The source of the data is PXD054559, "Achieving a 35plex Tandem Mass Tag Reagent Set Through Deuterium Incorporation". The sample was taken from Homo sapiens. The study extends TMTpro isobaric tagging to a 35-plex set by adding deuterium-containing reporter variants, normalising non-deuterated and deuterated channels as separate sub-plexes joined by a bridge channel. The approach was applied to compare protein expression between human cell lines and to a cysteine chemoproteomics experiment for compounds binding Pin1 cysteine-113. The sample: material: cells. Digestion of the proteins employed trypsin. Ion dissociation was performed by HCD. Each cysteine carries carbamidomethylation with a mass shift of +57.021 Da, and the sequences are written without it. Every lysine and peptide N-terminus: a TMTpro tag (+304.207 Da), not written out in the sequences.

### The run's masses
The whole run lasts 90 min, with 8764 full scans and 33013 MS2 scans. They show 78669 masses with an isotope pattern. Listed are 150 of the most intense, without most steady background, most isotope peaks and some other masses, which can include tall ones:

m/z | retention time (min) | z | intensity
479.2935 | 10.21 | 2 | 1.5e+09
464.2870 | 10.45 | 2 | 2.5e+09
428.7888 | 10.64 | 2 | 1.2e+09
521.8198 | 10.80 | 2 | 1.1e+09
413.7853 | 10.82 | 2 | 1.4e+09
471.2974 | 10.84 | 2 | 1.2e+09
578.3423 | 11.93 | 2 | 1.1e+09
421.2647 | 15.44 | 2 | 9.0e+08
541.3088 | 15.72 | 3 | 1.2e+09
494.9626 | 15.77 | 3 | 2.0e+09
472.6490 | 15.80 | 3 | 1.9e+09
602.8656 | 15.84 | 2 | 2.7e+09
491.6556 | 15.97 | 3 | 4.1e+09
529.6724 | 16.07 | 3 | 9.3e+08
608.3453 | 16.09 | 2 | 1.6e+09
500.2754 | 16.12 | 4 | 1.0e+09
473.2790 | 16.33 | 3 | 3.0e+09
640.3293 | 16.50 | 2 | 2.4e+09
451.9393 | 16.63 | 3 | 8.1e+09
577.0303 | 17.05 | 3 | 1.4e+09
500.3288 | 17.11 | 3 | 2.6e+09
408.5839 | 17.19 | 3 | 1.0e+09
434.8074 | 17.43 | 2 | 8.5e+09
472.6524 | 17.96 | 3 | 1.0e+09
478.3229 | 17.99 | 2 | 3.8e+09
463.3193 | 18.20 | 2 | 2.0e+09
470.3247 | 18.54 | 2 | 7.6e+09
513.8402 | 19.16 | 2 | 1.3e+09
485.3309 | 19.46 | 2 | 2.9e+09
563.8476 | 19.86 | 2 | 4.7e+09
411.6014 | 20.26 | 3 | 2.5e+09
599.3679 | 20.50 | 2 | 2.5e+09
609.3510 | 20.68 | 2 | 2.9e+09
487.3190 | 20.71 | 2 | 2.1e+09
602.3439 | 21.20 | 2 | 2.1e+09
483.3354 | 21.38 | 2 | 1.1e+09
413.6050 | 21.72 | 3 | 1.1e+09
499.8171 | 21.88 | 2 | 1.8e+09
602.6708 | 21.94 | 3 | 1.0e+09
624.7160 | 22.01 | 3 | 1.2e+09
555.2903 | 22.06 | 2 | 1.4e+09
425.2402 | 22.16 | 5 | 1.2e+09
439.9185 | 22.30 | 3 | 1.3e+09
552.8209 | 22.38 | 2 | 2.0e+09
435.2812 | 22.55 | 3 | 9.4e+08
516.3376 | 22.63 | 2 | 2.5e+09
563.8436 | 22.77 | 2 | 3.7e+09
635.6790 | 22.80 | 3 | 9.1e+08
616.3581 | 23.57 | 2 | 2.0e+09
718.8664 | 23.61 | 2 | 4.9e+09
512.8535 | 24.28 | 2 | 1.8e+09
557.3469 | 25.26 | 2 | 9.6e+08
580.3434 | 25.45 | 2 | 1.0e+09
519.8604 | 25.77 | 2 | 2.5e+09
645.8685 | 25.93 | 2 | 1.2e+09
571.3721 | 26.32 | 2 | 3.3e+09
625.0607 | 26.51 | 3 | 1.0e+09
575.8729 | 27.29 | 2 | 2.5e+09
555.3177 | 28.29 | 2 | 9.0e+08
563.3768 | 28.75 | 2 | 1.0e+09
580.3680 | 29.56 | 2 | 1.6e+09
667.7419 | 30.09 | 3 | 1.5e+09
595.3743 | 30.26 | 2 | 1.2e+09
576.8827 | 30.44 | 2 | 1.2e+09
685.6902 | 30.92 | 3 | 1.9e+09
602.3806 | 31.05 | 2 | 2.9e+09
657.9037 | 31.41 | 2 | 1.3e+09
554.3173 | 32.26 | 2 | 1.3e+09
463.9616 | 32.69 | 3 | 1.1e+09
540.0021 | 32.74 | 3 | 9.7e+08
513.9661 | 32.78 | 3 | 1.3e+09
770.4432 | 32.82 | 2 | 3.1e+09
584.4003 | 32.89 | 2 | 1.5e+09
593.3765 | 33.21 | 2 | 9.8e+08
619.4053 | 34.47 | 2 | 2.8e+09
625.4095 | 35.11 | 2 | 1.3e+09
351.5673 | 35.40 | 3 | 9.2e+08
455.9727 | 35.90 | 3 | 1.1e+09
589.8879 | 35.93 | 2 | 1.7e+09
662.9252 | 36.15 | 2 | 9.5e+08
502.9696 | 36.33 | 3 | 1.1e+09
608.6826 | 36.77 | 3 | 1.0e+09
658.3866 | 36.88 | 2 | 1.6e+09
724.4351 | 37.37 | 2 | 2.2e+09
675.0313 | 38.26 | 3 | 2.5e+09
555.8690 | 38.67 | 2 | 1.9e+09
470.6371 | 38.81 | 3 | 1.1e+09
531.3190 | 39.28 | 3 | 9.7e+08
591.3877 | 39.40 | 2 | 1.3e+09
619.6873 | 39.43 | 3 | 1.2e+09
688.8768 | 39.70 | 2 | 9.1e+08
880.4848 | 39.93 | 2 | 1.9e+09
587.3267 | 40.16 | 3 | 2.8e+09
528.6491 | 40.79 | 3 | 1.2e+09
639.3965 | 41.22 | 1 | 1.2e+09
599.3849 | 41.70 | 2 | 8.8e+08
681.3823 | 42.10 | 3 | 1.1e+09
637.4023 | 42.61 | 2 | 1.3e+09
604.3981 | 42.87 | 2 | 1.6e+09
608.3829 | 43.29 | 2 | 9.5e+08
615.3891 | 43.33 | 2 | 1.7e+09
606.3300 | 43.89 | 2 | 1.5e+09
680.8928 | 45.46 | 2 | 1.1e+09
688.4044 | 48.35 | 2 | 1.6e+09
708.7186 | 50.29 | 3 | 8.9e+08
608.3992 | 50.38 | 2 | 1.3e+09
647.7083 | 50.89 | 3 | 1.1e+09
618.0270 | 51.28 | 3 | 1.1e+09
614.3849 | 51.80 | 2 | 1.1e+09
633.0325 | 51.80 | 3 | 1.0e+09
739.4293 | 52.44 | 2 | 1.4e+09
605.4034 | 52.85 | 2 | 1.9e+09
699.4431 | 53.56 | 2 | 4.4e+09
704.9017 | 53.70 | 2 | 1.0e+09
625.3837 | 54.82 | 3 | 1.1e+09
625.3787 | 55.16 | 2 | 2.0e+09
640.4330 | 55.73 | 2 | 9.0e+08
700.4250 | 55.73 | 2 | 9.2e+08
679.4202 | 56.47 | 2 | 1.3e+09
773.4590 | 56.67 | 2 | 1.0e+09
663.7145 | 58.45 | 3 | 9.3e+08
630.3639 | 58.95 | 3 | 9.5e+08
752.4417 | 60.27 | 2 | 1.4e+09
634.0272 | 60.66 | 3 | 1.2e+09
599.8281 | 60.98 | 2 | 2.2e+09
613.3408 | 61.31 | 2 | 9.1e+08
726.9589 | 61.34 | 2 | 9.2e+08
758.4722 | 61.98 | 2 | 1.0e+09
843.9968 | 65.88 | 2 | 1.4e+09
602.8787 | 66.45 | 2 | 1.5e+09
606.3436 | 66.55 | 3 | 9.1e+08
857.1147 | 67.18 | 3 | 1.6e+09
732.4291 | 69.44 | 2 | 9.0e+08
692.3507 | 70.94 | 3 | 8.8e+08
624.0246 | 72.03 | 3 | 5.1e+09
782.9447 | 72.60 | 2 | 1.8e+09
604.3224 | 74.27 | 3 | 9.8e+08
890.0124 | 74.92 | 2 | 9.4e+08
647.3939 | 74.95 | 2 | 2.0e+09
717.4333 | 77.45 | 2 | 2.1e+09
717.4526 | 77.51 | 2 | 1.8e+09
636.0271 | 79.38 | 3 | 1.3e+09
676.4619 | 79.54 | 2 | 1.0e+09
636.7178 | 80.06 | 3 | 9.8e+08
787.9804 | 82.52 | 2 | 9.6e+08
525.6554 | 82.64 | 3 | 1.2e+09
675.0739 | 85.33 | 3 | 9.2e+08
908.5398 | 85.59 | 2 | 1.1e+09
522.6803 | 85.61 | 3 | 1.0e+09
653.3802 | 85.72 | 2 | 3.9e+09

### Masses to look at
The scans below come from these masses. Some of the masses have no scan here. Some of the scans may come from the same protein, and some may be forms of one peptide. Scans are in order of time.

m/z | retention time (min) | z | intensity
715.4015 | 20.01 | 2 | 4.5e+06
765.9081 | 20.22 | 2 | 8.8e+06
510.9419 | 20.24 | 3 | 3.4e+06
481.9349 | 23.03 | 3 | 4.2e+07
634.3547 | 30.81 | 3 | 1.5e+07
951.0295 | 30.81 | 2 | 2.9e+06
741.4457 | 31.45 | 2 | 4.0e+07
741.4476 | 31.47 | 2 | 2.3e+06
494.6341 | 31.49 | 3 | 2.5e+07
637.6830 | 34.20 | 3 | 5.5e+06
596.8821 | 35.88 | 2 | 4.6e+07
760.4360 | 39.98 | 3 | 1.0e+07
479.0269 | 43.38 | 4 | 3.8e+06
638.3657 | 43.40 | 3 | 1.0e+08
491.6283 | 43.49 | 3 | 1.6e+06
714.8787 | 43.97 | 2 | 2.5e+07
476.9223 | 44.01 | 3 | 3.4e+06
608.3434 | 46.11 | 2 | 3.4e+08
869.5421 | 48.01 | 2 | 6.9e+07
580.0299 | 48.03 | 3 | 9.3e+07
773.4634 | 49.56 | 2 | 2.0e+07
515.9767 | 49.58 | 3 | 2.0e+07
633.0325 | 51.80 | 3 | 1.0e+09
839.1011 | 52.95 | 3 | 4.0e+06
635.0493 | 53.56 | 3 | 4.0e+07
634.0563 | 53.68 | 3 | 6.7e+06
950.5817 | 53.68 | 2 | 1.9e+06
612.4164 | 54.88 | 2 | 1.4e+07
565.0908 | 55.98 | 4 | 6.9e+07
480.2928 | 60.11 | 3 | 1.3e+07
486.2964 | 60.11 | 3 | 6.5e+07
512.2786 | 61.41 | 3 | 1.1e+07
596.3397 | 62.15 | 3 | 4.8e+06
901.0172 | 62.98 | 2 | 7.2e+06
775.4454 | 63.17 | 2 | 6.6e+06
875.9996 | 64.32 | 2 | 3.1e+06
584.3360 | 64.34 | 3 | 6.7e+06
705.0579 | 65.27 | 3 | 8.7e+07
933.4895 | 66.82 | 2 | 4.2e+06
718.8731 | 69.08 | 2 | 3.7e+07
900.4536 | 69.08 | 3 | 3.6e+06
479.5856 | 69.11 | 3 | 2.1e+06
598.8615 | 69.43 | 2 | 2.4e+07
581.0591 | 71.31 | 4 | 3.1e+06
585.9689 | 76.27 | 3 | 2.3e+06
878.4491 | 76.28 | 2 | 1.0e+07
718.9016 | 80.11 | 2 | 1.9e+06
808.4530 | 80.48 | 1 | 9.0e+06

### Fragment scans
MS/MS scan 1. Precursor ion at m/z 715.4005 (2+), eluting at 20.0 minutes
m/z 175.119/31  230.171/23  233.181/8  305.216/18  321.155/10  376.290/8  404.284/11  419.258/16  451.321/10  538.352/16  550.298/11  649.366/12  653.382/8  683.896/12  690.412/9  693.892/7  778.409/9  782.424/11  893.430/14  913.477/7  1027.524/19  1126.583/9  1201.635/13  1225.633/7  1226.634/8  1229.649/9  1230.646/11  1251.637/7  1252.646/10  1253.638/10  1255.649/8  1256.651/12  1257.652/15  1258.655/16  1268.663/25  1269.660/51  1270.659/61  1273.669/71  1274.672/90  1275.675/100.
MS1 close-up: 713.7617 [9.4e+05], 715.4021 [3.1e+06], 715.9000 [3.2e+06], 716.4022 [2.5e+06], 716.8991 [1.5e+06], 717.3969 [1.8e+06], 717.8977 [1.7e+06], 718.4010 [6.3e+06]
ID: VNTATTTVYR
How sure: 0.90
Identified fragments: 175.119 [y1+]; 305.216 [intact tag]; 321.155 [y2-NH3+]; 376.290 [a1+]; 404.284 [b1+]; 690.412 [b4+]

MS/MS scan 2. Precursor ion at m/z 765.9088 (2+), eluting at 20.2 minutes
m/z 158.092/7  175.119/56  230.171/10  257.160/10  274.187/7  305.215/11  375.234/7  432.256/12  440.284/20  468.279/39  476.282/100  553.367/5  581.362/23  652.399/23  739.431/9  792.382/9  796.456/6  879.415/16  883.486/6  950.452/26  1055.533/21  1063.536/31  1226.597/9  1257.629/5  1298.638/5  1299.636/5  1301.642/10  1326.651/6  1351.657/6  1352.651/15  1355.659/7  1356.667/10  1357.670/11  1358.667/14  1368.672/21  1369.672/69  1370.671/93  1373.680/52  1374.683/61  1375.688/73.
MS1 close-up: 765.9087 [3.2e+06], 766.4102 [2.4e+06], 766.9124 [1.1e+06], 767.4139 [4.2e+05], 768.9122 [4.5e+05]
ID: YLASGSGDTTVR
How sure: 0.99
Identified fragments: 158.092 [y1-NH3+]; 175.119 [y1+]; 257.160 [y2-NH3+]; 274.187 [y2+]; 305.215 [intact tag]; 375.234 [y3+]; 440.284 [a1+]; 468.279 [b1+]; 476.282 [y4+]; 553.367 [a2+]; 581.362 [b2+]; 652.399 [b3+]; 739.431 [b4+]; 792.382 [y8+]; 796.456 [b5+]; 879.415 [y9+]; 883.486 [b6+]; 950.452 [y10+]; 1055.533 [b8+]; 1063.536 [y11+]; 1257.629 [b10+]

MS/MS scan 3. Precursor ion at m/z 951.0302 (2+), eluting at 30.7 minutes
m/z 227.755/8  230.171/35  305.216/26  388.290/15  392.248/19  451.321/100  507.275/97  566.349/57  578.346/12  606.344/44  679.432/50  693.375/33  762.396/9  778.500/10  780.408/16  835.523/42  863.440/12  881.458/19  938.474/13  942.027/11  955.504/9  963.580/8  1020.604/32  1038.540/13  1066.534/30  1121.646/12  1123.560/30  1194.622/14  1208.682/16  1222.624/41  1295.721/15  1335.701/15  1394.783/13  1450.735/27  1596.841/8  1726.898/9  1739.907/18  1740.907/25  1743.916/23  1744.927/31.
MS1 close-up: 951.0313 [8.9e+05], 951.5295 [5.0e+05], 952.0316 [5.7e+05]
ID: SDVSSTGQGVIDK
How sure: 0.99
Identified fragments: 305.216 [intact tag]; 392.248 [b1+]; 451.321 [y1+]; 507.275 [b2+]; 566.349 [y2+]; 578.346 [a3+]; 606.344 [b3+]; 679.432 [y3+]; 693.375 [b4+]; 762.396 [b5-H2O+]; 778.500 [y4+]; 780.408 [b5+]; 835.523 [y5+]; 863.440 [b6-H2O+]; 881.458 [b6+]; 938.474 [b7+]; 942.027 [parent-H2O++]; 963.580 [y6+]; 1020.604 [y7+]; 1038.540 [a8+]; 1066.534 [b8+]; 1121.646 [y8+]; 1123.560 [b9+]; 1208.682 [y9+]; 1222.624 [b10+]; 1295.721 [y10+]; 1335.701 [b11+]; 1394.783 [y11+]; 1450.735 [b12+]

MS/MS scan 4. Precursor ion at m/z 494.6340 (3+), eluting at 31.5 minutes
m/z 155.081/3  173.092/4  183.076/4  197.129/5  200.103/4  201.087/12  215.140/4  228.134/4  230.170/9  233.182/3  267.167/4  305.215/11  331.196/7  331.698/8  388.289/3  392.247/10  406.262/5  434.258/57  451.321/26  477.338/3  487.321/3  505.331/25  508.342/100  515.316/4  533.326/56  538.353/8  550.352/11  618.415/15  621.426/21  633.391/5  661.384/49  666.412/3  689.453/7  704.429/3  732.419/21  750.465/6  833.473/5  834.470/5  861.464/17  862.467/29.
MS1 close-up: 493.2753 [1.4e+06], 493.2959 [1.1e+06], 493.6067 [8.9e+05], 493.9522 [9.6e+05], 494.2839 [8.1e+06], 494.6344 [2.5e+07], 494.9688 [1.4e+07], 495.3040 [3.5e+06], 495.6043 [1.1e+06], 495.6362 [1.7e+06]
ID: EVQAEIGK
How sure: 0.99
Identified fragments: 173.092 [int AE-CO]; 183.076 [int AE-H2O]; 200.103 [int QA]; 201.087 [int AE]; 228.134 [int VQ]; 305.215 [intact tag]; 406.262 [a1+]; 434.258 [b1+]; 451.321 [y1+]; 505.331 [a2+]; 508.342 [y2+]; 515.316 [b2-H2O+]; 533.326 [b2+]; 621.426 [y3+]; 633.391 [a3+]; 661.384 [b3+]; 704.429 [a4+]; 732.419 [b4+]; 750.465 [y4+]; 833.473 [a5+]; 834.470 [a5+ iso1]; 861.464 [b5+]

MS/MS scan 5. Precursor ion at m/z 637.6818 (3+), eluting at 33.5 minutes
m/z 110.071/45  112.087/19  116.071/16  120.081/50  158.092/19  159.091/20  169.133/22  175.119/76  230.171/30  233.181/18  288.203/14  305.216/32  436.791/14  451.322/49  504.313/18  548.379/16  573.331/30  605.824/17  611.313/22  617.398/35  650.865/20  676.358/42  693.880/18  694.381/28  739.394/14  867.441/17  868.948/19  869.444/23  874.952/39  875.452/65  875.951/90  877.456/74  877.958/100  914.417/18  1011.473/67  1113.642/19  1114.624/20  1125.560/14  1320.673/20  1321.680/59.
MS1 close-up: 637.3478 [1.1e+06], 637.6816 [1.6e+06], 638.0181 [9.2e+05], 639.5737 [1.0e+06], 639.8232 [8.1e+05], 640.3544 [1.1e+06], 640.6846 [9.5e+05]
ID: ERPVLPSSESFTTR picked at isotope +1
How sure: 0.90
Identified fragments: 112.087 [immonium R-NH3]; 120.081 [immonium F]; 158.092 [y1-NH3+]; 175.119 [y1+]; 305.216 [intact tag]; 573.331 [b2-NH3+]; 611.313 [y5+]; 693.880 [b10++]; 694.381 [b10++ iso1]; 914.417 [y8+]; 1011.473 [y9+]; 1320.673 [y12+]; 1321.680 [y12+ iso1]

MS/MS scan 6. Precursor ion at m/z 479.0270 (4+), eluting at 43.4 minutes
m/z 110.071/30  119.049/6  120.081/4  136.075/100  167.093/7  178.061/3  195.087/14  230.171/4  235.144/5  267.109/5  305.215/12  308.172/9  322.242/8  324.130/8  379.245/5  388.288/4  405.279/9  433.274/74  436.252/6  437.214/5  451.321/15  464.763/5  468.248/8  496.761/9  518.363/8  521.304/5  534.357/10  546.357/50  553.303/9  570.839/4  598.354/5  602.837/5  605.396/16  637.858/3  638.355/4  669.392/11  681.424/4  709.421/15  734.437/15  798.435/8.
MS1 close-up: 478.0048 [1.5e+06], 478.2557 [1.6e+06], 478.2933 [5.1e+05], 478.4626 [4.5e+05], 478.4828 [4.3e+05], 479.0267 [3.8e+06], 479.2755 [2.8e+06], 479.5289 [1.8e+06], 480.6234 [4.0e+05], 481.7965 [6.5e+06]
ID: QLYVLGHEAM[Oxidation]K
How sure: 0.99
Identified fragments: 110.071 [immonium H]; 136.075 [immonium Y]; 167.093 [int GH-CO]; 195.087 [int GH]; 267.109 [int HE]; 305.215 [intact tag]; 308.172 [int LGH]; 324.130 [int GHE]; 405.279 [a1+]; 433.274 [b1+]; 436.252 [y5-CH4SO++]; 437.214 [int LGHE]; 451.321 [y1+]; 464.763 [y6-CH4SO++]; 468.248 [y5++]; 496.761 [y6++]; 518.363 [a2+]; 521.304 [y7-CH4SO++]; 534.357 [y2-CH4SO+]; 546.357 [b2+]; 553.303 [y7++]; 570.839 [y8-CH4SO++]; 598.354 [y2+]; 602.837 [y8++]; 605.396 [y3-CH4SO+]; 669.392 [y3+]; 681.424 [a3+]; 709.421 [b3+]; 734.437 [y4-CH4SO+]; 798.435 [y4+]

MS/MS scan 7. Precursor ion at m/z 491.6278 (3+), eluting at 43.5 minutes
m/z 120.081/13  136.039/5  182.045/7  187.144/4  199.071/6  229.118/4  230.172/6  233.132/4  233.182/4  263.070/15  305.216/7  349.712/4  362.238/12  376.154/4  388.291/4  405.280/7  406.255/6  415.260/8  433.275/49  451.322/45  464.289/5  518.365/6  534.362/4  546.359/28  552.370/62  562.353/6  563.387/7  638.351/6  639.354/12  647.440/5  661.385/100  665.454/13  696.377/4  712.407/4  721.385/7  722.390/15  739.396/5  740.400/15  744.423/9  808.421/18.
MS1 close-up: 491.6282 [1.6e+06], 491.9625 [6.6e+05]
ID: GALDM[Oxidation]LTK
How sure: 0.99
Identified fragments: 229.118 [int LD]; 263.070 [int DM[Oxidation]]; 305.216 [intact tag]; 362.238 [b1+]; 376.154 [int LDM[Oxidation]]; 405.280 [a2+]; 415.260 [b2-H2O+]; 433.275 [b2+]; 451.322 [y1+]; 518.365 [a3+]; 534.362 [y2-H2O+]; 546.359 [b3+]; 552.370 [y2+]; 647.440 [y3-H2O+]; 661.385 [b4+]; 665.454 [y3+]; 744.423 [b5-CH4SO+]; 808.421 [b5+]

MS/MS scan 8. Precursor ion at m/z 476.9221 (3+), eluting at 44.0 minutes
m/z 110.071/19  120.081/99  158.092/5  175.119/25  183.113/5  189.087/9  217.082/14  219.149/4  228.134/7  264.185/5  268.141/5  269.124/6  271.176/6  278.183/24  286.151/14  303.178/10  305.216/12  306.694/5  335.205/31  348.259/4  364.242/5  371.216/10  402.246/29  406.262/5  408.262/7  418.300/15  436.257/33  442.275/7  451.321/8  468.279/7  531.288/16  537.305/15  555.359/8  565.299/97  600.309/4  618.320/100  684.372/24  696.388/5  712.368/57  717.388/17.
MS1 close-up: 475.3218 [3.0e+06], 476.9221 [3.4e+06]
ID: MEFVSEVQR
How sure: 0.99
Identified fragments: 120.081 [immonium F]; 158.092 [y1-NH3+]; 175.119 [y1+]; 189.087 [int SE-CO]; 217.082 [int SE]; 228.134 [int VQ]; 286.151 [y2-NH3+]; 303.178 [y2+]; 305.216 [intact tag]; 402.246 [y3+]; 408.262 [a1+]; 436.257 [b1+]; 531.288 [y4+]; 537.305 [a2+]; 565.299 [b2+]; 600.309 [y5-H2O+]; 618.320 [y5+]; 684.372 [a3+]; 712.368 [b3+]; 717.388 [y6+]

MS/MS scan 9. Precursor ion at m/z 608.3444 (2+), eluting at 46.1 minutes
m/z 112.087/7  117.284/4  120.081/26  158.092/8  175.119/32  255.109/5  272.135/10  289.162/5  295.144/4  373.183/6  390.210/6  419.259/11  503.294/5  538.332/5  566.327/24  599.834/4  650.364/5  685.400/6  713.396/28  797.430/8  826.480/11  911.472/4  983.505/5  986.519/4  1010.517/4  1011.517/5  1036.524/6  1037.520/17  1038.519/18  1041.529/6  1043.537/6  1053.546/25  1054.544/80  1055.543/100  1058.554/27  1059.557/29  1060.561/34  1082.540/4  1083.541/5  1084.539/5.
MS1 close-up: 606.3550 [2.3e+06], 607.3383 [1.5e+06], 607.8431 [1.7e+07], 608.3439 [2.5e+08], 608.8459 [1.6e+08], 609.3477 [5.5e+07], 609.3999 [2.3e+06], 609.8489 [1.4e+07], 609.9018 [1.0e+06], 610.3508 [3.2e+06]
ID: NFFLTNR
How sure: 0.99
Identified fragments: 112.087 [immonium R-NH3]; 120.081 [immonium F]; 158.092 [y1-NH3+]; 175.119 [y1+]; 272.135 [y2-NH3+]; 289.162 [y2+]; 373.183 [y3-NH3+]; 390.210 [y3+]; 419.259 [b1+]; 503.294 [y4+]; 538.332 [a2+]; 566.327 [b2+]; 599.834 [parent-NH3++]; 650.364 [y5+]; 685.400 [a3+]; 713.396 [b3+]; 797.430 [y6+]; 826.480 [b4+]

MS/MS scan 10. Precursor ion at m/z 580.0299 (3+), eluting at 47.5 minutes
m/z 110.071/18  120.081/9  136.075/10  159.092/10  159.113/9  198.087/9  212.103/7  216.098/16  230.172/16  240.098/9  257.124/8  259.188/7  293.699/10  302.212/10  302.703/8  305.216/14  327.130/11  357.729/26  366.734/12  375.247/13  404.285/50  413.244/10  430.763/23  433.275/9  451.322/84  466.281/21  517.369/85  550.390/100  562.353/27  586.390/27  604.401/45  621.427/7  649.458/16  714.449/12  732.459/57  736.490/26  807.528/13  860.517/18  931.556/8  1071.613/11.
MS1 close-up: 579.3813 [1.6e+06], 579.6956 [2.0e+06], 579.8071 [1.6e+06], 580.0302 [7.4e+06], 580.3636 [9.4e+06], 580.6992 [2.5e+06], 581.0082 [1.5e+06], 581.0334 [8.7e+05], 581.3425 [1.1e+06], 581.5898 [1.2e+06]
ID: VLSQQAASVVK
How sure: 0.99
Identified fragments: 198.087 [int SQ-H2O]; 216.098 [int SQ]; 257.124 [int QQ]; 305.216 [intact tag]; 404.285 [b1+]; 451.322 [y1+]; 517.369 [b2+]; 550.390 [y2+]; 586.390 [b3-H2O+]; 604.401 [b3+]; 649.458 [y3+]; 714.449 [b4-H2O+]; 732.459 [b4+]; 736.490 [y4+]; 807.528 [y5+]; 860.517 [b5+]; 931.556 [b6+]; 1071.613 [b8-H2O+]

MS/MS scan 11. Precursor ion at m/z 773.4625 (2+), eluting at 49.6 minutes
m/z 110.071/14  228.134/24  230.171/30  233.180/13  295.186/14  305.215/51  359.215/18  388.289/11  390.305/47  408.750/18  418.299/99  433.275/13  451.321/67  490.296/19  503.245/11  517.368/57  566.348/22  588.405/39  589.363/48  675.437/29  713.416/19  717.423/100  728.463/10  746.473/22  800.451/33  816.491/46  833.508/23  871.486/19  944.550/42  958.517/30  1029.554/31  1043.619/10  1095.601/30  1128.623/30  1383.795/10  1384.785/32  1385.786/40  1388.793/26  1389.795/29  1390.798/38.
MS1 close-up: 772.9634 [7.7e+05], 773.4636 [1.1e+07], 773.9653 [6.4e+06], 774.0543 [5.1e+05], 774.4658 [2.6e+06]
ID: IVASASFDK
How sure: 0.99
Identified fragments: 305.215 [intact tag]; 390.305 [a1+]; 418.299 [b1+]; 451.321 [y1+]; 517.368 [b2+]; 566.348 [y2+]; 588.405 [b3+]; 675.437 [b4+]; 713.416 [y3+]; 728.463 [b5-H2O+]; 746.473 [b5+]; 800.451 [y4+]; 833.508 [b6+]; 871.486 [y5+]; 958.517 [y6+]; 1029.554 [y7+]; 1095.601 [b8+]; 1128.623 [y8+]

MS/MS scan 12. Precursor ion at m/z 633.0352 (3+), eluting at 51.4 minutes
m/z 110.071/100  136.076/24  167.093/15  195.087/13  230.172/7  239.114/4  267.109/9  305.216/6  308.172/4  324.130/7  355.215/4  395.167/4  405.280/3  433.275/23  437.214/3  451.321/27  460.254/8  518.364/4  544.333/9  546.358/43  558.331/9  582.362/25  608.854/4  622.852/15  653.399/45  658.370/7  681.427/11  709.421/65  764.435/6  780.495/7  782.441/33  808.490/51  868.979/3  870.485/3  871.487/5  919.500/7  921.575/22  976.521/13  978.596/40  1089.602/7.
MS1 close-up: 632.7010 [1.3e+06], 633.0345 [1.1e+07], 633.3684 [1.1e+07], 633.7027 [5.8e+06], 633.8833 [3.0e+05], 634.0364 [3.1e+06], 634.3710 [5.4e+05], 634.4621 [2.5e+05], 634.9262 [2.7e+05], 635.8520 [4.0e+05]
Relative to scan 6, this peptide measures about 16.00 Da lighter. The peaks in common include scan 6's b1+, b2+, b3+ and y1+. Shifted by that mass, divided by the ion's charge: scan 6's y2+ to 582.362, y3+ to 653.399, y4+ to 782.441, y5++ to 460.254.
ID: QLYVLGHEAMK
How sure: 0.99
Identified fragments: 110.071 [immonium H]; 136.076 [immonium Y]; 167.093 [int GH-CO]; 195.087 [int GH]; 239.114 [int HE-CO]; 267.109 [int HE]; 305.216 [intact tag]; 308.172 [int LGH]; 324.130 [int GHE]; 395.167 [int GHEA]; 405.280 [a1+]; 433.275 [b1+]; 437.214 [int LGHE]; 451.321 [y1+]; 460.254 [y5++]; 518.364 [a2+]; 546.358 [b2+]; 558.331 [b7++]; 582.362 [y2+]; 622.852 [b8++]; 653.399 [y3+]; 658.370 [b9++]; 681.427 [a3+]; 709.421 [b3+]; 764.435 [y4-H2O+]; 780.495 [a4+]; 782.441 [y4+]; 808.490 [b4+]; 919.500 [y5+]; 921.575 [b5+]; 976.521 [y6+]; 978.596 [b6+]; 1089.602 [y7+]

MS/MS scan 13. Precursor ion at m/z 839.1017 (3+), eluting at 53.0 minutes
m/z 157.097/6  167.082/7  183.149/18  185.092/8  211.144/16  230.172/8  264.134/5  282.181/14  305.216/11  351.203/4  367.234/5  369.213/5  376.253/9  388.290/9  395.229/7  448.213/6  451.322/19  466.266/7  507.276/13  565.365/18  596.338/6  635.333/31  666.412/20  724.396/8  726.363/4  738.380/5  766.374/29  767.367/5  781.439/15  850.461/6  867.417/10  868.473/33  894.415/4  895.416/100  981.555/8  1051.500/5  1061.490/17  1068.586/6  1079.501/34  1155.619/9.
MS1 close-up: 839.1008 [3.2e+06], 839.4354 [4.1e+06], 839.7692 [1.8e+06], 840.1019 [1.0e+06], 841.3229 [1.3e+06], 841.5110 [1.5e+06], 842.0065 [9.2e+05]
ID: SDQMEPSPLASSLSDTNK
How sure: 0.99
Identified fragments: 157.097 [int PS-CO]; 167.082 [int PS-H2O]; 183.149 [int PL-CO]; 185.092 [int PS]; 211.144 [int PL]; 282.181 [int PLA]; 305.216 [intact tag]; 369.213 [int SPLA]; 395.229 [int PSPL]; 451.322 [y1+]; 466.266 [int PSPLA]; 507.276 [b2+]; 565.365 [y2+]; 635.333 [b3+]; 666.412 [y3+]; 738.380 [a4+]; 766.374 [b4+]; 781.439 [y4+]; 850.461 [y5-H2O+]; 867.417 [a5+]; 868.473 [y5+]; 895.416 [b5+]; 981.555 [y6+]; 1051.500 [a7+]; 1061.490 [b7-H2O+]; 1068.586 [y7+]; 1079.501 [b7+]; 1155.619 [y8+]

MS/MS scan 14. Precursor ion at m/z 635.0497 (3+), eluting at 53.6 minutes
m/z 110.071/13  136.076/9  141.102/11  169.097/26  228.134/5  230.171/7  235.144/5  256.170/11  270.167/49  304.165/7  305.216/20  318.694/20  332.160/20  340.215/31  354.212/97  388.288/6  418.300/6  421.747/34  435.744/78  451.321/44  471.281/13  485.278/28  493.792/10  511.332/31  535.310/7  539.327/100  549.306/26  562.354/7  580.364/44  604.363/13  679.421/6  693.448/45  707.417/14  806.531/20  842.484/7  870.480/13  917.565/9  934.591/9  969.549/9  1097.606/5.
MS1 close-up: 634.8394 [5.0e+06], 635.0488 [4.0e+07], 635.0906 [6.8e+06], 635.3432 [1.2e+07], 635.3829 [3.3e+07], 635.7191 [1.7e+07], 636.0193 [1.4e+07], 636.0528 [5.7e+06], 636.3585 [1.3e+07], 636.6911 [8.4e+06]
ID: PHPAYVQLLEK
How sure: 0.99
Identified fragments: 110.071 [immonium H]; 136.076 [immonium Y]; 141.102 [int PA-CO]; 169.097 [int PA]; 228.134 [int VQ]; 270.167 [b2++]; 305.216 [intact tag]; 318.694 [b3++]; 332.160 [int PAY]; 354.212 [b4++]; 435.744 [b5++]; 451.321 [y1+]; 485.278 [b6++]; 511.332 [a2+]; 539.327 [b2+]; 549.306 [b7++]; 562.354 [y2-H2O+]; 580.364 [y2+]; 679.421 [a4+]; 693.448 [y3+]; 707.417 [b4+]; 806.531 [y4+]; 842.484 [a5+]; 870.480 [b5+]; 917.565 [y5-NH3+]; 934.591 [y5+]; 969.549 [b6+]; 1097.606 [b7+]

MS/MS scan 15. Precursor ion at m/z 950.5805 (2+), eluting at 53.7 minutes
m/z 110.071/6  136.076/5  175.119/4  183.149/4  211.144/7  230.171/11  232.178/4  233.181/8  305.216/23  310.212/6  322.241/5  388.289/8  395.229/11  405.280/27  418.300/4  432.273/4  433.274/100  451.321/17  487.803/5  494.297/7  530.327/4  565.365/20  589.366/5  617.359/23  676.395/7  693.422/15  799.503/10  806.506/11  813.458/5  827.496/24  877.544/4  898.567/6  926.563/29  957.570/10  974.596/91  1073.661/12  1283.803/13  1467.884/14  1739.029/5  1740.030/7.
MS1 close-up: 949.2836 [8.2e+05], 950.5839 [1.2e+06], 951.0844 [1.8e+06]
ID: QPSPIVPALQNK
How sure: 0.99
Identified fragments: 183.149 [int PI-CO]; 211.144 [int PI]; 305.216 [intact tag]; 310.212 [int PIV]; 395.229 [int PSPI]; 405.280 [a1+]; 433.274 [b1+]; 451.321 [y1+]; 487.803 [y6++]; 494.297 [int PSPIV]; 530.327 [b2+]; 565.365 [y2+]; 589.366 [a3+]; 617.359 [b3+]; 676.395 [y3-NH3+]; 693.422 [y3+]; 799.503 [a5+]; 806.506 [y4+]; 827.496 [b5+]; 877.544 [y5+]; 898.567 [a6+]; 926.563 [b6+]; 957.570 [y6-NH3+]; 974.596 [y6+]; 1073.661 [y7+]; 1283.803 [y9+]; 1467.884 [y11+]

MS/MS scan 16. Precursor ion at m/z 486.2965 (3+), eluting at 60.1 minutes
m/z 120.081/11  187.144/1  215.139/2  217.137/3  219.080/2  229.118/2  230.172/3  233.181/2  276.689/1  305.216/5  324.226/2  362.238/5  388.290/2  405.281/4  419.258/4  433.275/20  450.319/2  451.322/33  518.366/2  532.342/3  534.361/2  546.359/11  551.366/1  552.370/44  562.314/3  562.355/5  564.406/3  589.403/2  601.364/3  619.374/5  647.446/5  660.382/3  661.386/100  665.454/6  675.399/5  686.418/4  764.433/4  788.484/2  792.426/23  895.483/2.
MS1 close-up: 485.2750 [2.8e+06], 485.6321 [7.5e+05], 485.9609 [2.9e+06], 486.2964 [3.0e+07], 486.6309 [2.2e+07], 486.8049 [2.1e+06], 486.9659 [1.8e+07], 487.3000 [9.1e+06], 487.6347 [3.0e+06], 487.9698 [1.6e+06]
Relative to scan 7, this peptide measures about 15.99 Da lighter. Shared peaks include that scan's b1+, b2+, b3+, b4+, y1+, y2+ and y3+. Shifted by that mass: scan 7's b5+ to 792.426.
ID: GALDMLTK
How sure: 0.99
Identified fragments: 187.144 [int LT-CO]; 215.139 [int LT]; 229.118 [int LD]; 276.689 [y2++]; 305.216 [intact tag]; 324.226 [y3-H2O++]; 362.238 [b1+]; 405.281 [a2+]; 433.275 [b2+]; 451.322 [y1+]; 518.366 [a3+]; 534.361 [y2-H2O+]; 546.359 [b3+]; 552.370 [y2+]; 647.446 [y3-H2O+]; 661.386 [b4+]; 665.454 [y3+]; 764.433 [a5+]; 792.426 [b5+]

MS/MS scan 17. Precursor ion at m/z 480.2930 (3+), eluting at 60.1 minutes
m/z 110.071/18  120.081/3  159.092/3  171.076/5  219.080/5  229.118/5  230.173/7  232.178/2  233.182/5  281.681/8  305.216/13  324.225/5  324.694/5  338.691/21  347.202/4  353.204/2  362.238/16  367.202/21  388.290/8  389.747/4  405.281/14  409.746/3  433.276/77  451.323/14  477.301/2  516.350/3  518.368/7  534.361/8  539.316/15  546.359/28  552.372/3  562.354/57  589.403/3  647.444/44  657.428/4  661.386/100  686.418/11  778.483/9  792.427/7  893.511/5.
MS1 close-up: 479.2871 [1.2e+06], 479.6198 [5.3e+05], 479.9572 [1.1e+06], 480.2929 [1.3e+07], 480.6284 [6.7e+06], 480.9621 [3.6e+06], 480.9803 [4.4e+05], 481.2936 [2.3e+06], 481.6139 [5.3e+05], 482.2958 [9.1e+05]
Against scan 16, the neutral mass is about 18.01 Da lighter. Recurring here: that scan's b1+, b2+, b3+, b4+, b5+ and y1+. Moved by the same mass: that scan's y2+ to 534.361, y3+ to 647.444.
ID: GALDMLT[Dehydrated]K
How sure: 0.90
Identified fragments: 229.118 [int LD]; 305.216 [intact tag]; 324.225 [y3++]; 362.238 [b1+]; 389.747 [y4++]; 405.281 [a2+]; 433.276 [b2+]; 451.323 [y1+]; 516.350 [y2-H2O+]; 518.368 [a3+]; 534.361 [y2+]; 539.316 [y7++]; 546.359 [b3+]; 647.444 [y3+]; 661.386 [b4+]; 778.483 [y4+]; 792.427 [b5+]; 893.511 [y5+]

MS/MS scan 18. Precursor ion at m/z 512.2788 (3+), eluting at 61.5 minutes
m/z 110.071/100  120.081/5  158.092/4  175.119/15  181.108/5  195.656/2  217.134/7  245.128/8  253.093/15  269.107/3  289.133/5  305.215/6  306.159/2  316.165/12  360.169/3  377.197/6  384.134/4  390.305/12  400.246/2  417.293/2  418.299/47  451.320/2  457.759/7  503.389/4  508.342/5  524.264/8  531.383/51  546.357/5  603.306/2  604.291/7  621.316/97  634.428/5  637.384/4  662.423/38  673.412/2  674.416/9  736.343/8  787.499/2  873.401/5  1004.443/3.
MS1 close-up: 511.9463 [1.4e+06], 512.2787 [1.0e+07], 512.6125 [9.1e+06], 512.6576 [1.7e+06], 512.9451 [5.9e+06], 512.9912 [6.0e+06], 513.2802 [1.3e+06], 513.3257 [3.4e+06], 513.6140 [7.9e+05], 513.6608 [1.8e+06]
ID: IIMHDPFAMR
How sure: 0.99
Identified fragments: 110.071 [immonium H]; 120.081 [immonium F]; 158.092 [y1-NH3+]; 175.119 [y1+]; 217.134 [int PF-CO]; 245.128 [int PF]; 253.093 [int HD]; 269.107 [int MH]; 289.133 [y2-NH3+]; 305.215 [intact tag]; 306.159 [y2+]; 316.165 [int PFA]; 360.169 [y3-NH3+]; 377.197 [y3+]; 384.134 [int MHD]; 390.305 [a1+]; 400.246 [b4++]; 418.299 [b1+]; 457.759 [b5++]; 503.389 [a2+]; 524.264 [y4+]; 531.383 [b2+]; 604.291 [y5-NH3+]; 621.316 [y5+]; 634.428 [a3+]; 662.423 [b3+]; 736.343 [y6+]; 873.401 [y7+]; 1004.443 [y8+]

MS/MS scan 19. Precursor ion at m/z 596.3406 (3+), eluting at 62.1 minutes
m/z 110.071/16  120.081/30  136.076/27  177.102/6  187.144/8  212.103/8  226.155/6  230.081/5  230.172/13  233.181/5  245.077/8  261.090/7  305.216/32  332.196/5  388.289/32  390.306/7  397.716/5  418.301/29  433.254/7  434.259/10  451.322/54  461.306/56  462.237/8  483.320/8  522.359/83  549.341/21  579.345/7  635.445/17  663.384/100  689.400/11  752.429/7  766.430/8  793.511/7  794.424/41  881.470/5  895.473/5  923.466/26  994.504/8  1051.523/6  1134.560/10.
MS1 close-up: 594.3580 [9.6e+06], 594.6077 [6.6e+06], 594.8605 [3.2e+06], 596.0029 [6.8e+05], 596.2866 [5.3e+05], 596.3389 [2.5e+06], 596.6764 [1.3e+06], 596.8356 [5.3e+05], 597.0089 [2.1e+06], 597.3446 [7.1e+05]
ID: IMNMEAGTLAK
How sure: 0.99
Identified fragments: 261.090 [int ME]; 305.216 [intact tag]; 390.306 [a1+]; 418.301 [b1+]; 451.322 [y1+]; 522.359 [y2+]; 549.341 [b2+]; 635.445 [y3+]; 663.384 [b3+]; 766.430 [a4+]; 793.511 [y5+]; 794.424 [b4+]; 895.473 [a5+]; 923.466 [b5+]; 994.504 [b6+]; 1051.523 [b7+]; 1134.560 [b8-H2O+]

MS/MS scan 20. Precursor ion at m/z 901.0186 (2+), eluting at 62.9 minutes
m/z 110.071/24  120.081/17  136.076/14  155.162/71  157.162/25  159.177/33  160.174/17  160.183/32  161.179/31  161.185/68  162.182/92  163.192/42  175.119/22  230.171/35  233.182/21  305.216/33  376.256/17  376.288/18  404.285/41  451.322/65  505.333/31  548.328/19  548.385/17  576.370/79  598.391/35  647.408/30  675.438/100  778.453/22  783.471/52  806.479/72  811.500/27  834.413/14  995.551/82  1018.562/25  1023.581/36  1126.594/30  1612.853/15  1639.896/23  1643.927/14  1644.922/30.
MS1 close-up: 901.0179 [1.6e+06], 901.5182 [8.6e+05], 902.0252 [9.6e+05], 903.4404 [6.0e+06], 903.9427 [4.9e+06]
ID: not identified

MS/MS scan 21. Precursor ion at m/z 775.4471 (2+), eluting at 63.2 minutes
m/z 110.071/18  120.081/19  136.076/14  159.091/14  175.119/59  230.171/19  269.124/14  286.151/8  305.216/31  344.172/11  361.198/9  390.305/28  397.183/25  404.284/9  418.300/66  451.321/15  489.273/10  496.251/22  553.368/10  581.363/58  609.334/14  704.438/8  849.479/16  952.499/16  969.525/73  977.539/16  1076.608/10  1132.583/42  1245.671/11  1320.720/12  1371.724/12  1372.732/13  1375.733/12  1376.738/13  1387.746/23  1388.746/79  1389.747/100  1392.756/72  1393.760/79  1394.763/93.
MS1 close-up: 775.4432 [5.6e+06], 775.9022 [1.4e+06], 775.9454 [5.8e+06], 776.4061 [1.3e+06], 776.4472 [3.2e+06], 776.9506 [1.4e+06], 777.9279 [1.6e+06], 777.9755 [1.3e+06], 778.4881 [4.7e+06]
ID: LYPGNQVLWR
How sure: 0.99
Identified fragments: 136.076 [immonium Y]; 159.091 [immonium W]; 175.119 [y1+]; 269.124 [int PGN]; 305.216 [intact tag]; 344.172 [y2-NH3+]; 361.198 [y2+]; 390.305 [a1+]; 397.183 [int PGNQ]; 418.300 [b1+]; 496.251 [int PGNQV]; 553.368 [a2+]; 581.363 [b2+]; 609.334 [int PGNQVL]; 849.479 [b5+]; 952.499 [y8-NH3+]; 969.525 [y8+]; 977.539 [b6+]; 1076.608 [b7+]; 1132.583 [y9+]

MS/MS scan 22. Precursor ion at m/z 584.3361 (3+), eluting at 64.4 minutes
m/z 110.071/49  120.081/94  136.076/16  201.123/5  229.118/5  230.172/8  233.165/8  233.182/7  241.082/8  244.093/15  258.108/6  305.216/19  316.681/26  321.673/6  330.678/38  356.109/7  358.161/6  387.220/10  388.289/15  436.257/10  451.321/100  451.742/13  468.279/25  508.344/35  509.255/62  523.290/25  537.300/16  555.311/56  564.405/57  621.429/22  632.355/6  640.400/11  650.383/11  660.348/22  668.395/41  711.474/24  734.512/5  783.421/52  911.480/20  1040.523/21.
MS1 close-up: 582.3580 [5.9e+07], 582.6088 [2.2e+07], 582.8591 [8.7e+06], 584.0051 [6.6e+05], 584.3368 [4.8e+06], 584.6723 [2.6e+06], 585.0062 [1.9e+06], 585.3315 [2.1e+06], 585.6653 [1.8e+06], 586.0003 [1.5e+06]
ID: MSHLEDILGK
How sure: 0.90
Identified fragments: 110.071 [immonium H]; 201.123 [int DI-CO]; 229.118 [int DI]; 305.216 [intact tag]; 321.673 [b3-H2O++]; 330.678 [b3++]; 358.161 [int LED]; 387.220 [b4++]; 436.257 [b1+]; 451.321 [y1+]; 451.742 [b5++]; 508.344 [y2+]; 509.255 [b6++]; 523.290 [b2+]; 621.429 [y3+]; 632.355 [a3+]; 660.348 [b3+]; 734.512 [y4+]
Likely interfering peptide: YSIDQEFLK (3+, m/z 584.33): 555.311 [b2+]; 564.405 [y2+]; 668.395 [b3+]; 711.474 [y3+]; 783.421 [b4+]; 911.480 [b5+]; 1040.523 [b6+]

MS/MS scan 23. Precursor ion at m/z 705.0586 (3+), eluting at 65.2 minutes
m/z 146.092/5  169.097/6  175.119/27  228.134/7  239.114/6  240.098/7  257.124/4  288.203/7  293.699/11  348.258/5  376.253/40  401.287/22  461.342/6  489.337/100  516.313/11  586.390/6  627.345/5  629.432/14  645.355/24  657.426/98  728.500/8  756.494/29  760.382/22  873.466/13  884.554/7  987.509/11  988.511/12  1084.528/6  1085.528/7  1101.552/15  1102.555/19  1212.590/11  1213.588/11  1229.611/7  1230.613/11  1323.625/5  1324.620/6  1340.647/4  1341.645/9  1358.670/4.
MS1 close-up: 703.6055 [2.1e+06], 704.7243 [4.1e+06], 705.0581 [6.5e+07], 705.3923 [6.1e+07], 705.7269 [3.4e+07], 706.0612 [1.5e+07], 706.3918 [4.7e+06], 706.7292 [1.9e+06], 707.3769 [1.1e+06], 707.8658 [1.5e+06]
ID: ALPAVQQNNLDEDLIR
How sure: 0.99
Identified fragments: 169.097 [int PA]; 175.119 [y1+]; 228.134 [int VQ]; 257.124 [int QQ]; 288.203 [y2+]; 348.258 [a1+]; 376.253 [b1+]; 401.287 [y3+]; 461.342 [a2+]; 489.337 [b2+]; 516.313 [y4+]; 586.390 [b3+]; 627.345 [y5-H2O+]; 629.432 [a4+]; 645.355 [y5+]; 657.426 [b4+]; 728.500 [a5+]; 756.494 [b5+]; 760.382 [y6+]; 873.466 [y7+]; 884.554 [b6+]; 987.509 [y8+]; 988.511 [y8+ iso1]; 1084.528 [y9-NH3+]; 1085.528 [y9-NH3+ iso1]; 1101.552 [y9+]; 1102.555 [y9+ iso1]; 1212.590 [y10-NH3+]; 1213.588 [y10-NH3+ iso1]; 1229.611 [y10+]; 1340.647 [y11-NH3+]

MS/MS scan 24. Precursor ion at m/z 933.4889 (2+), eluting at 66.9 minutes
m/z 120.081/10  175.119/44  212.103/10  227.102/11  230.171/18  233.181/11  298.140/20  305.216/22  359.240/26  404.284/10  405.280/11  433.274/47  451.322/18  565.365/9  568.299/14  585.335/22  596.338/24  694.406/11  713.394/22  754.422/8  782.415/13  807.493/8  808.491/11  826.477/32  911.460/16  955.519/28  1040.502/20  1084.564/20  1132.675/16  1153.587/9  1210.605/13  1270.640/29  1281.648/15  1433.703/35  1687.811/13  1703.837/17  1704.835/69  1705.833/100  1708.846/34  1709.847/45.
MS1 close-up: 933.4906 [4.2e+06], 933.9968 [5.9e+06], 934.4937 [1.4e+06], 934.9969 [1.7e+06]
ID: QYWEELGAPEALR
How sure: 0.99
Identified fragments: 175.119 [y1+]; 227.102 [int PE]; 298.140 [int APE]; 305.216 [intact tag]; 359.240 [y3+]; 405.280 [a1+]; 433.274 [b1+]; 585.335 [y5+]; 596.338 [b2+]; 713.394 [y7+]; 754.422 [a3+]; 782.415 [b3+]; 826.477 [y8+]; 911.460 [b4+]; 955.519 [y9+]; 1040.502 [b5+]; 1084.564 [y10+]; 1153.587 [b6+]; 1210.605 [b7+]; 1270.640 [y11+]; 1281.648 [b8+]; 1433.703 [y12+]

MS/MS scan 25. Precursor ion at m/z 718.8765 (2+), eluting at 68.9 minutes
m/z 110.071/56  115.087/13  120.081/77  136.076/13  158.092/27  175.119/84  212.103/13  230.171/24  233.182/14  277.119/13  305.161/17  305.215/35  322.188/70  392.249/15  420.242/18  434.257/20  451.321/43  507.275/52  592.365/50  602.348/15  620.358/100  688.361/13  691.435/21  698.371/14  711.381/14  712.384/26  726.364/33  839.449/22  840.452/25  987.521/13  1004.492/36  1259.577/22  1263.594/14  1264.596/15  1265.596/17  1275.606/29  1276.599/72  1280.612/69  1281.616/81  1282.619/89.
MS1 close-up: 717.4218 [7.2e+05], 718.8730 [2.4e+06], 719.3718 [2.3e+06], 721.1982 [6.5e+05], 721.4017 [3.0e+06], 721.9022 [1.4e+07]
ID: EYELFEFR
How sure: 0.99
Identified fragments: 120.081 [immonium F]; 136.076 [immonium Y]; 158.092 [y1-NH3+]; 175.119 [y1+]; 305.161 [y2-NH3+]; 305.215 [intact tag]; 322.188 [y2+]; 434.257 [b1+]; 698.371 [a3+]; 711.381 [y5+]; 726.364 [b3+]; 839.449 [b4+]

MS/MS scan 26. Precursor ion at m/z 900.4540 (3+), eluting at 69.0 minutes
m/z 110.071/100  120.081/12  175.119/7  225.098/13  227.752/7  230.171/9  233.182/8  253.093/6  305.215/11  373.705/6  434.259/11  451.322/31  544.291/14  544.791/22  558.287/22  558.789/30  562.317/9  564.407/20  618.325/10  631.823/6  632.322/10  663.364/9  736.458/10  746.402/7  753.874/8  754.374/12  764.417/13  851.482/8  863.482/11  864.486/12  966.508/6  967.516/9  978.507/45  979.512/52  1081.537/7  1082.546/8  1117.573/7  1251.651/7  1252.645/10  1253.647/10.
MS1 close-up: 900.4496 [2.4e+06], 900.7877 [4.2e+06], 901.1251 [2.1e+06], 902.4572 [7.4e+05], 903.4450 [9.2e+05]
ID: EQTTVDHFWGLDDDGDLK
How sure: 0.99
Identified fragments: 110.071 [immonium H]; 120.081 [immonium F]; 225.098 [int DH-CO]; 253.093 [int DH]; 305.215 [intact tag]; 434.259 [b1+]; 451.322 [y1+]; 558.287 [b7++]; 558.789 [b7++ iso1]; 562.317 [b2+]; 564.407 [y2+]; 631.823 [b8++]; 663.364 [b3+]; 736.458 [y4+]; 746.402 [b4-H2O+]; 764.417 [b4+]; 851.482 [y5+]; 863.482 [b5+]; 966.508 [y6+]; 978.507 [b6+]; 979.512 [b6+ iso1]; 1081.537 [y7+]; 1082.546 [y7+ iso1]; 1251.651 [y9+]; 1252.645 [y9+ iso1]; 1253.647 [y9+ iso2]

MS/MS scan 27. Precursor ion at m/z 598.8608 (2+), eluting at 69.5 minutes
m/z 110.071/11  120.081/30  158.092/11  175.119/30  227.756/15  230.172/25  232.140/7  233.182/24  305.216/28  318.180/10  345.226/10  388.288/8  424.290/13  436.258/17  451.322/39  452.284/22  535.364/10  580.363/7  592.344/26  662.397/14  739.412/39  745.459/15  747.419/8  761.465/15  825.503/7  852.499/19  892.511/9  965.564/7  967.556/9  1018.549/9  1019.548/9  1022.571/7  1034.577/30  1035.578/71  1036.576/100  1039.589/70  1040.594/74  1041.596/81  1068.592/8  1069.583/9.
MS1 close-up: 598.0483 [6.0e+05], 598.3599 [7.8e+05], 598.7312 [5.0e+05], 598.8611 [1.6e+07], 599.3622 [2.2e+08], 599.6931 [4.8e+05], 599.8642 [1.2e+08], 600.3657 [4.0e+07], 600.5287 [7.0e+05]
ID: MVGFIIGR
How sure: 0.99
Identified fragments: 120.081 [immonium F]; 158.092 [y1-NH3+]; 175.119 [y1+]; 232.140 [y2+]; 305.216 [intact tag]; 318.180 [int GFI]; 345.226 [y3+]; 436.258 [b1+]; 592.344 [b3+]; 662.397 [y6+]; 739.412 [b4+]; 761.465 [y7+]; 852.499 [b5+]

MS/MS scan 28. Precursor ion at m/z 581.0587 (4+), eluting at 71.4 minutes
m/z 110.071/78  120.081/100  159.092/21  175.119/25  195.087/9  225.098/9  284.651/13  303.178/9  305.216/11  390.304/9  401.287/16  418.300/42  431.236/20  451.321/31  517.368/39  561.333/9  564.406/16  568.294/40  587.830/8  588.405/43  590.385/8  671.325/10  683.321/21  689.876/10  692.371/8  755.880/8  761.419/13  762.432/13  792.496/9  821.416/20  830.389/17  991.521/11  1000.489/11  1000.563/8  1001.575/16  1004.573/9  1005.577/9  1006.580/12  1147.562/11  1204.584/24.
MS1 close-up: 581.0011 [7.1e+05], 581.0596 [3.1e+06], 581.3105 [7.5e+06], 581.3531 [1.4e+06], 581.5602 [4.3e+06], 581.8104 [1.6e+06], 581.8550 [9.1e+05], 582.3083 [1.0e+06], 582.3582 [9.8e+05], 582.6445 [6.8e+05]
ID: LVAFGTSHGFGLFDHQQR
How sure: 0.99
Identified fragments: 110.071 [immonium H]; 120.081 [immonium F]; 175.119 [y1+]; 195.087 [int HG]; 225.098 [int SH]; 284.651 [y4++]; 303.178 [y2+]; 305.216 [intact tag]; 390.304 [a1+]; 418.300 [b1+]; 431.236 [y3+]; 517.368 [b2+]; 568.294 [y4+]; 587.830 [b9++]; 588.405 [b3+]; 671.325 [y11++]; 683.321 [y5+]; 689.876 [b11++]; 792.496 [b5+]; 830.389 [y6+]; 1000.489 [y8+]; 1147.562 [y9+]; 1204.584 [y10+]

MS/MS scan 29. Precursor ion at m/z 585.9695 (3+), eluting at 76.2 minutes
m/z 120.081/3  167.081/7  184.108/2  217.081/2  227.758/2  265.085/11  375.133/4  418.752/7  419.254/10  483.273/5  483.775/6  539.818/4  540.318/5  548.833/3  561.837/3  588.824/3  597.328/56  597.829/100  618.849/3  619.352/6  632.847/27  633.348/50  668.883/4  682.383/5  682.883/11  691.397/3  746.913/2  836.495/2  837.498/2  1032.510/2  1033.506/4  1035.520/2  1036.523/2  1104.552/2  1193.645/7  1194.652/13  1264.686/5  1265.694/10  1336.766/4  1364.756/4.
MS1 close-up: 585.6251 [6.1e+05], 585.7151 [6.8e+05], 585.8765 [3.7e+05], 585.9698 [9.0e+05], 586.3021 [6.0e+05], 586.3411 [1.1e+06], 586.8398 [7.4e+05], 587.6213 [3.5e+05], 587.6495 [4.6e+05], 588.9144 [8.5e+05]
ID: RFLDELDAVQMD
How sure: 0.99
Identified fragments: 120.081 [immonium F]; 265.085 [y2+]; 375.133 [y3-H2O+]; 418.752 [b4++]; 483.273 [b5++]; 539.818 [b6++]; 540.318 [b6++ iso1]; 597.328 [b7++]; 632.847 [b8++]; 682.383 [b9++]; 836.495 [b4+]; 1193.645 [b7+]; 1264.686 [b8+]

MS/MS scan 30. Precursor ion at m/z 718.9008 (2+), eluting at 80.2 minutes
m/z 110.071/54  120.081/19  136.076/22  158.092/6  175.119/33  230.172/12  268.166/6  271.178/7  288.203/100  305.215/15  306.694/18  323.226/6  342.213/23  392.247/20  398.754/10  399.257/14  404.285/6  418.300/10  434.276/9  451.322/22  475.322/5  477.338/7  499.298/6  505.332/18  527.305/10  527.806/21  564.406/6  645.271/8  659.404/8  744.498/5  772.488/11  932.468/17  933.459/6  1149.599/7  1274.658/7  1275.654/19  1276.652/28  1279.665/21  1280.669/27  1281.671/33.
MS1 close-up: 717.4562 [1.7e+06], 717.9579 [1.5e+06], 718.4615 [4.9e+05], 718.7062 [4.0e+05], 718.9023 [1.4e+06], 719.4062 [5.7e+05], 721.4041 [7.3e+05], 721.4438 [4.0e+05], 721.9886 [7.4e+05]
ID: SLPGLMMDLR
How sure: 0.99
Identified fragments: 158.092 [y1-NH3+]; 175.119 [y1+]; 268.166 [int LPG]; 271.178 [y2-NH3+]; 288.203 [y2+]; 305.215 [intact tag]; 392.247 [b1+]; 477.338 [a2+]; 505.332 [b2+]; 645.271 [int PGLMMD]; 659.404 [b4+]; 744.498 [a5+]; 772.488 [b5+]; 932.468 [y8+]; 1149.599 [b8+]

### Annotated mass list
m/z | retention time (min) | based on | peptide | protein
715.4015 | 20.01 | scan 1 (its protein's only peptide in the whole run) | VNTATTTVYR | TARS3 (rests on one peptide)
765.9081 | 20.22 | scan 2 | YLASGSGDTTVR | NLE1
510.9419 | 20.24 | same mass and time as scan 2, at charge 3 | YLASGSGDTTVR | NLE1
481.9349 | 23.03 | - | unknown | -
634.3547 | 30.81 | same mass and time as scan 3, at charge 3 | SDVSSTGQGVIDK | NCOA2
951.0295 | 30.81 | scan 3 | SDVSSTGQGVIDK | NCOA2
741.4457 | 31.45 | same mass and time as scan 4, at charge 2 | EVQAEIGK | RNF40
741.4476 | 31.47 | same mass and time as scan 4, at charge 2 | EVQAEIGK | RNF40
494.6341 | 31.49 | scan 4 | EVQAEIGK | RNF40
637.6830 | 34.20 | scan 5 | ERPVLPSSESFTTR picked at isotope +1 | NCOA2
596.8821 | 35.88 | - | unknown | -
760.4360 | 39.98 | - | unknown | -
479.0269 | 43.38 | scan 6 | QLYVLGHEAM[Oxidation]K | UBA1
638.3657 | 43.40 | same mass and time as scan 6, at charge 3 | QLYVLGHEAM[Oxidation]K | UBA1
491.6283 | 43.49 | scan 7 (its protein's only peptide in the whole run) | GALDM[Oxidation]LTK | DCXR (rests on one peptide)
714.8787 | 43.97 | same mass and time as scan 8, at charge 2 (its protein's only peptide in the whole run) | MEFVSEVQR | MRPS26 (rests on one peptide)
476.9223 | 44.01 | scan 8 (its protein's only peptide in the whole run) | MEFVSEVQR | MRPS26 (rests on one peptide)
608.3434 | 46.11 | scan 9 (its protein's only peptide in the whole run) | NFFLTNR | CAPN2 (rests on one peptide)
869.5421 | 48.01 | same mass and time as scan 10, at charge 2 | VLSQQAASVVK | ADSL
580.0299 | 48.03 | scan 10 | VLSQQAASVVK | ADSL
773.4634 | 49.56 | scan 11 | IVASASFDK | NLE1
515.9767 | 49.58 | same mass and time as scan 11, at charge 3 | IVASASFDK | NLE1
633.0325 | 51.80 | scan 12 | QLYVLGHEAMK | UBA1
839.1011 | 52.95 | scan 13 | SDQMEPSPLASSLSDTNK | NCOA2
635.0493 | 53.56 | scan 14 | PHPAYVQLLEK | POLRMT
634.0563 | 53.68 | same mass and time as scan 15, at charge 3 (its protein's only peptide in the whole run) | QPSPIVPALQNK | CSPP1 (rests on one peptide)
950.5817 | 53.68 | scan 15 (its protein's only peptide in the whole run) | QPSPIVPALQNK | CSPP1 (rests on one peptide)
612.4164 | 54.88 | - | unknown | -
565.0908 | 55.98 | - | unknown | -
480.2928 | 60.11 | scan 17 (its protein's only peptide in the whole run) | GALDMLT[Dehydrated]K | DCXR (rests on one peptide)
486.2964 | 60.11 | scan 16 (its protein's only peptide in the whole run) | GALDMLTK | DCXR (rests on one peptide)
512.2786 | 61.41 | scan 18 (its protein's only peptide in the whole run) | IIMHDPFAMR | PCK2 (or a close relative) (rests on one peptide)
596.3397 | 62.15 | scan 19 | IMNMEAGTLAK | ACSF2
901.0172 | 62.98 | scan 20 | unknown | -
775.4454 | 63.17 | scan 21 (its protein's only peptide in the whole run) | LYPGNQVLWR | NRDE2 (rests on one peptide)
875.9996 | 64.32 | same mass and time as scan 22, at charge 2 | MSHLEDILGK | SUN1
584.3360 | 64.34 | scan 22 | MSHLEDILGK | SUN1
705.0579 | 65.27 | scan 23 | ALPAVQQNNLDEDLIR | UBA1
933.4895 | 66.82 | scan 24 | QYWEELGAPEALR | POLRMT
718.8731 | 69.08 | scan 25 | EYELFEFR | VPS45
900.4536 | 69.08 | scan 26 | EQTTVDHFWGLDDDGDLK | SUN1
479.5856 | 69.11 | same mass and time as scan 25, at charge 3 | EYELFEFR | VPS45
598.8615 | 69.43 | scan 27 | MVGFIIGR | FUBP1 (or a close relative)
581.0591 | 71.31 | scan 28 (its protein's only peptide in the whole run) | LVAFGTSHGFGLFDHQQR | LLGL2 (rests on one peptide)
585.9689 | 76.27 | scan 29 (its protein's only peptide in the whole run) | RFLDELDAVQMD | POLR1C (rests on one peptide)
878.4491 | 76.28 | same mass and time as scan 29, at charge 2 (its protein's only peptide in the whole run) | RFLDELDAVQMD | POLR1C (rests on one peptide)
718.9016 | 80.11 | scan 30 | SLPGLMMDLR | VPS45
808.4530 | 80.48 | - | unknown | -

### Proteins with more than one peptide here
- Scans 2 and 11: 2 peptides of Notchless protein homolog 1 (NLE1, Q9NVX2). These scans cover residues 128-139 and 386-394 of its 485 residues.
- Scans 3, 5 and 13: 3 peptides of Nuclear receptor coactivator 2 (NCOA2, Q15596). These scans cover residues 100-112, 260-273 and 649-666 of its 1464 residues.
- Scans 6, 12 and 23: 2 peptides of Ubiquitin-like modifier-activating enzyme 1 (UBA1, P22314). These scans cover residues 58-68 and 369-384 of its 1058 residues.
- Scans 14 and 24: 2 peptides of DNA-directed RNA polymerase, mitochondrial (POLRMT, O00411). These scans cover residues 551-563 and 623-633 of its 1230 residues.
- Scans 22 and 26: 2 peptides of SUN domain-containing protein 1 (SUN1, O94901). These scans cover residues 142-159 and 435-444 of its 785 residues.
- Scans 25 and 30: 2 peptides of Vacuolar protein sorting-associated protein 45 (VPS45, Q9NRW7). These scans cover residues 198-205 and 402-411 of its 570 residues.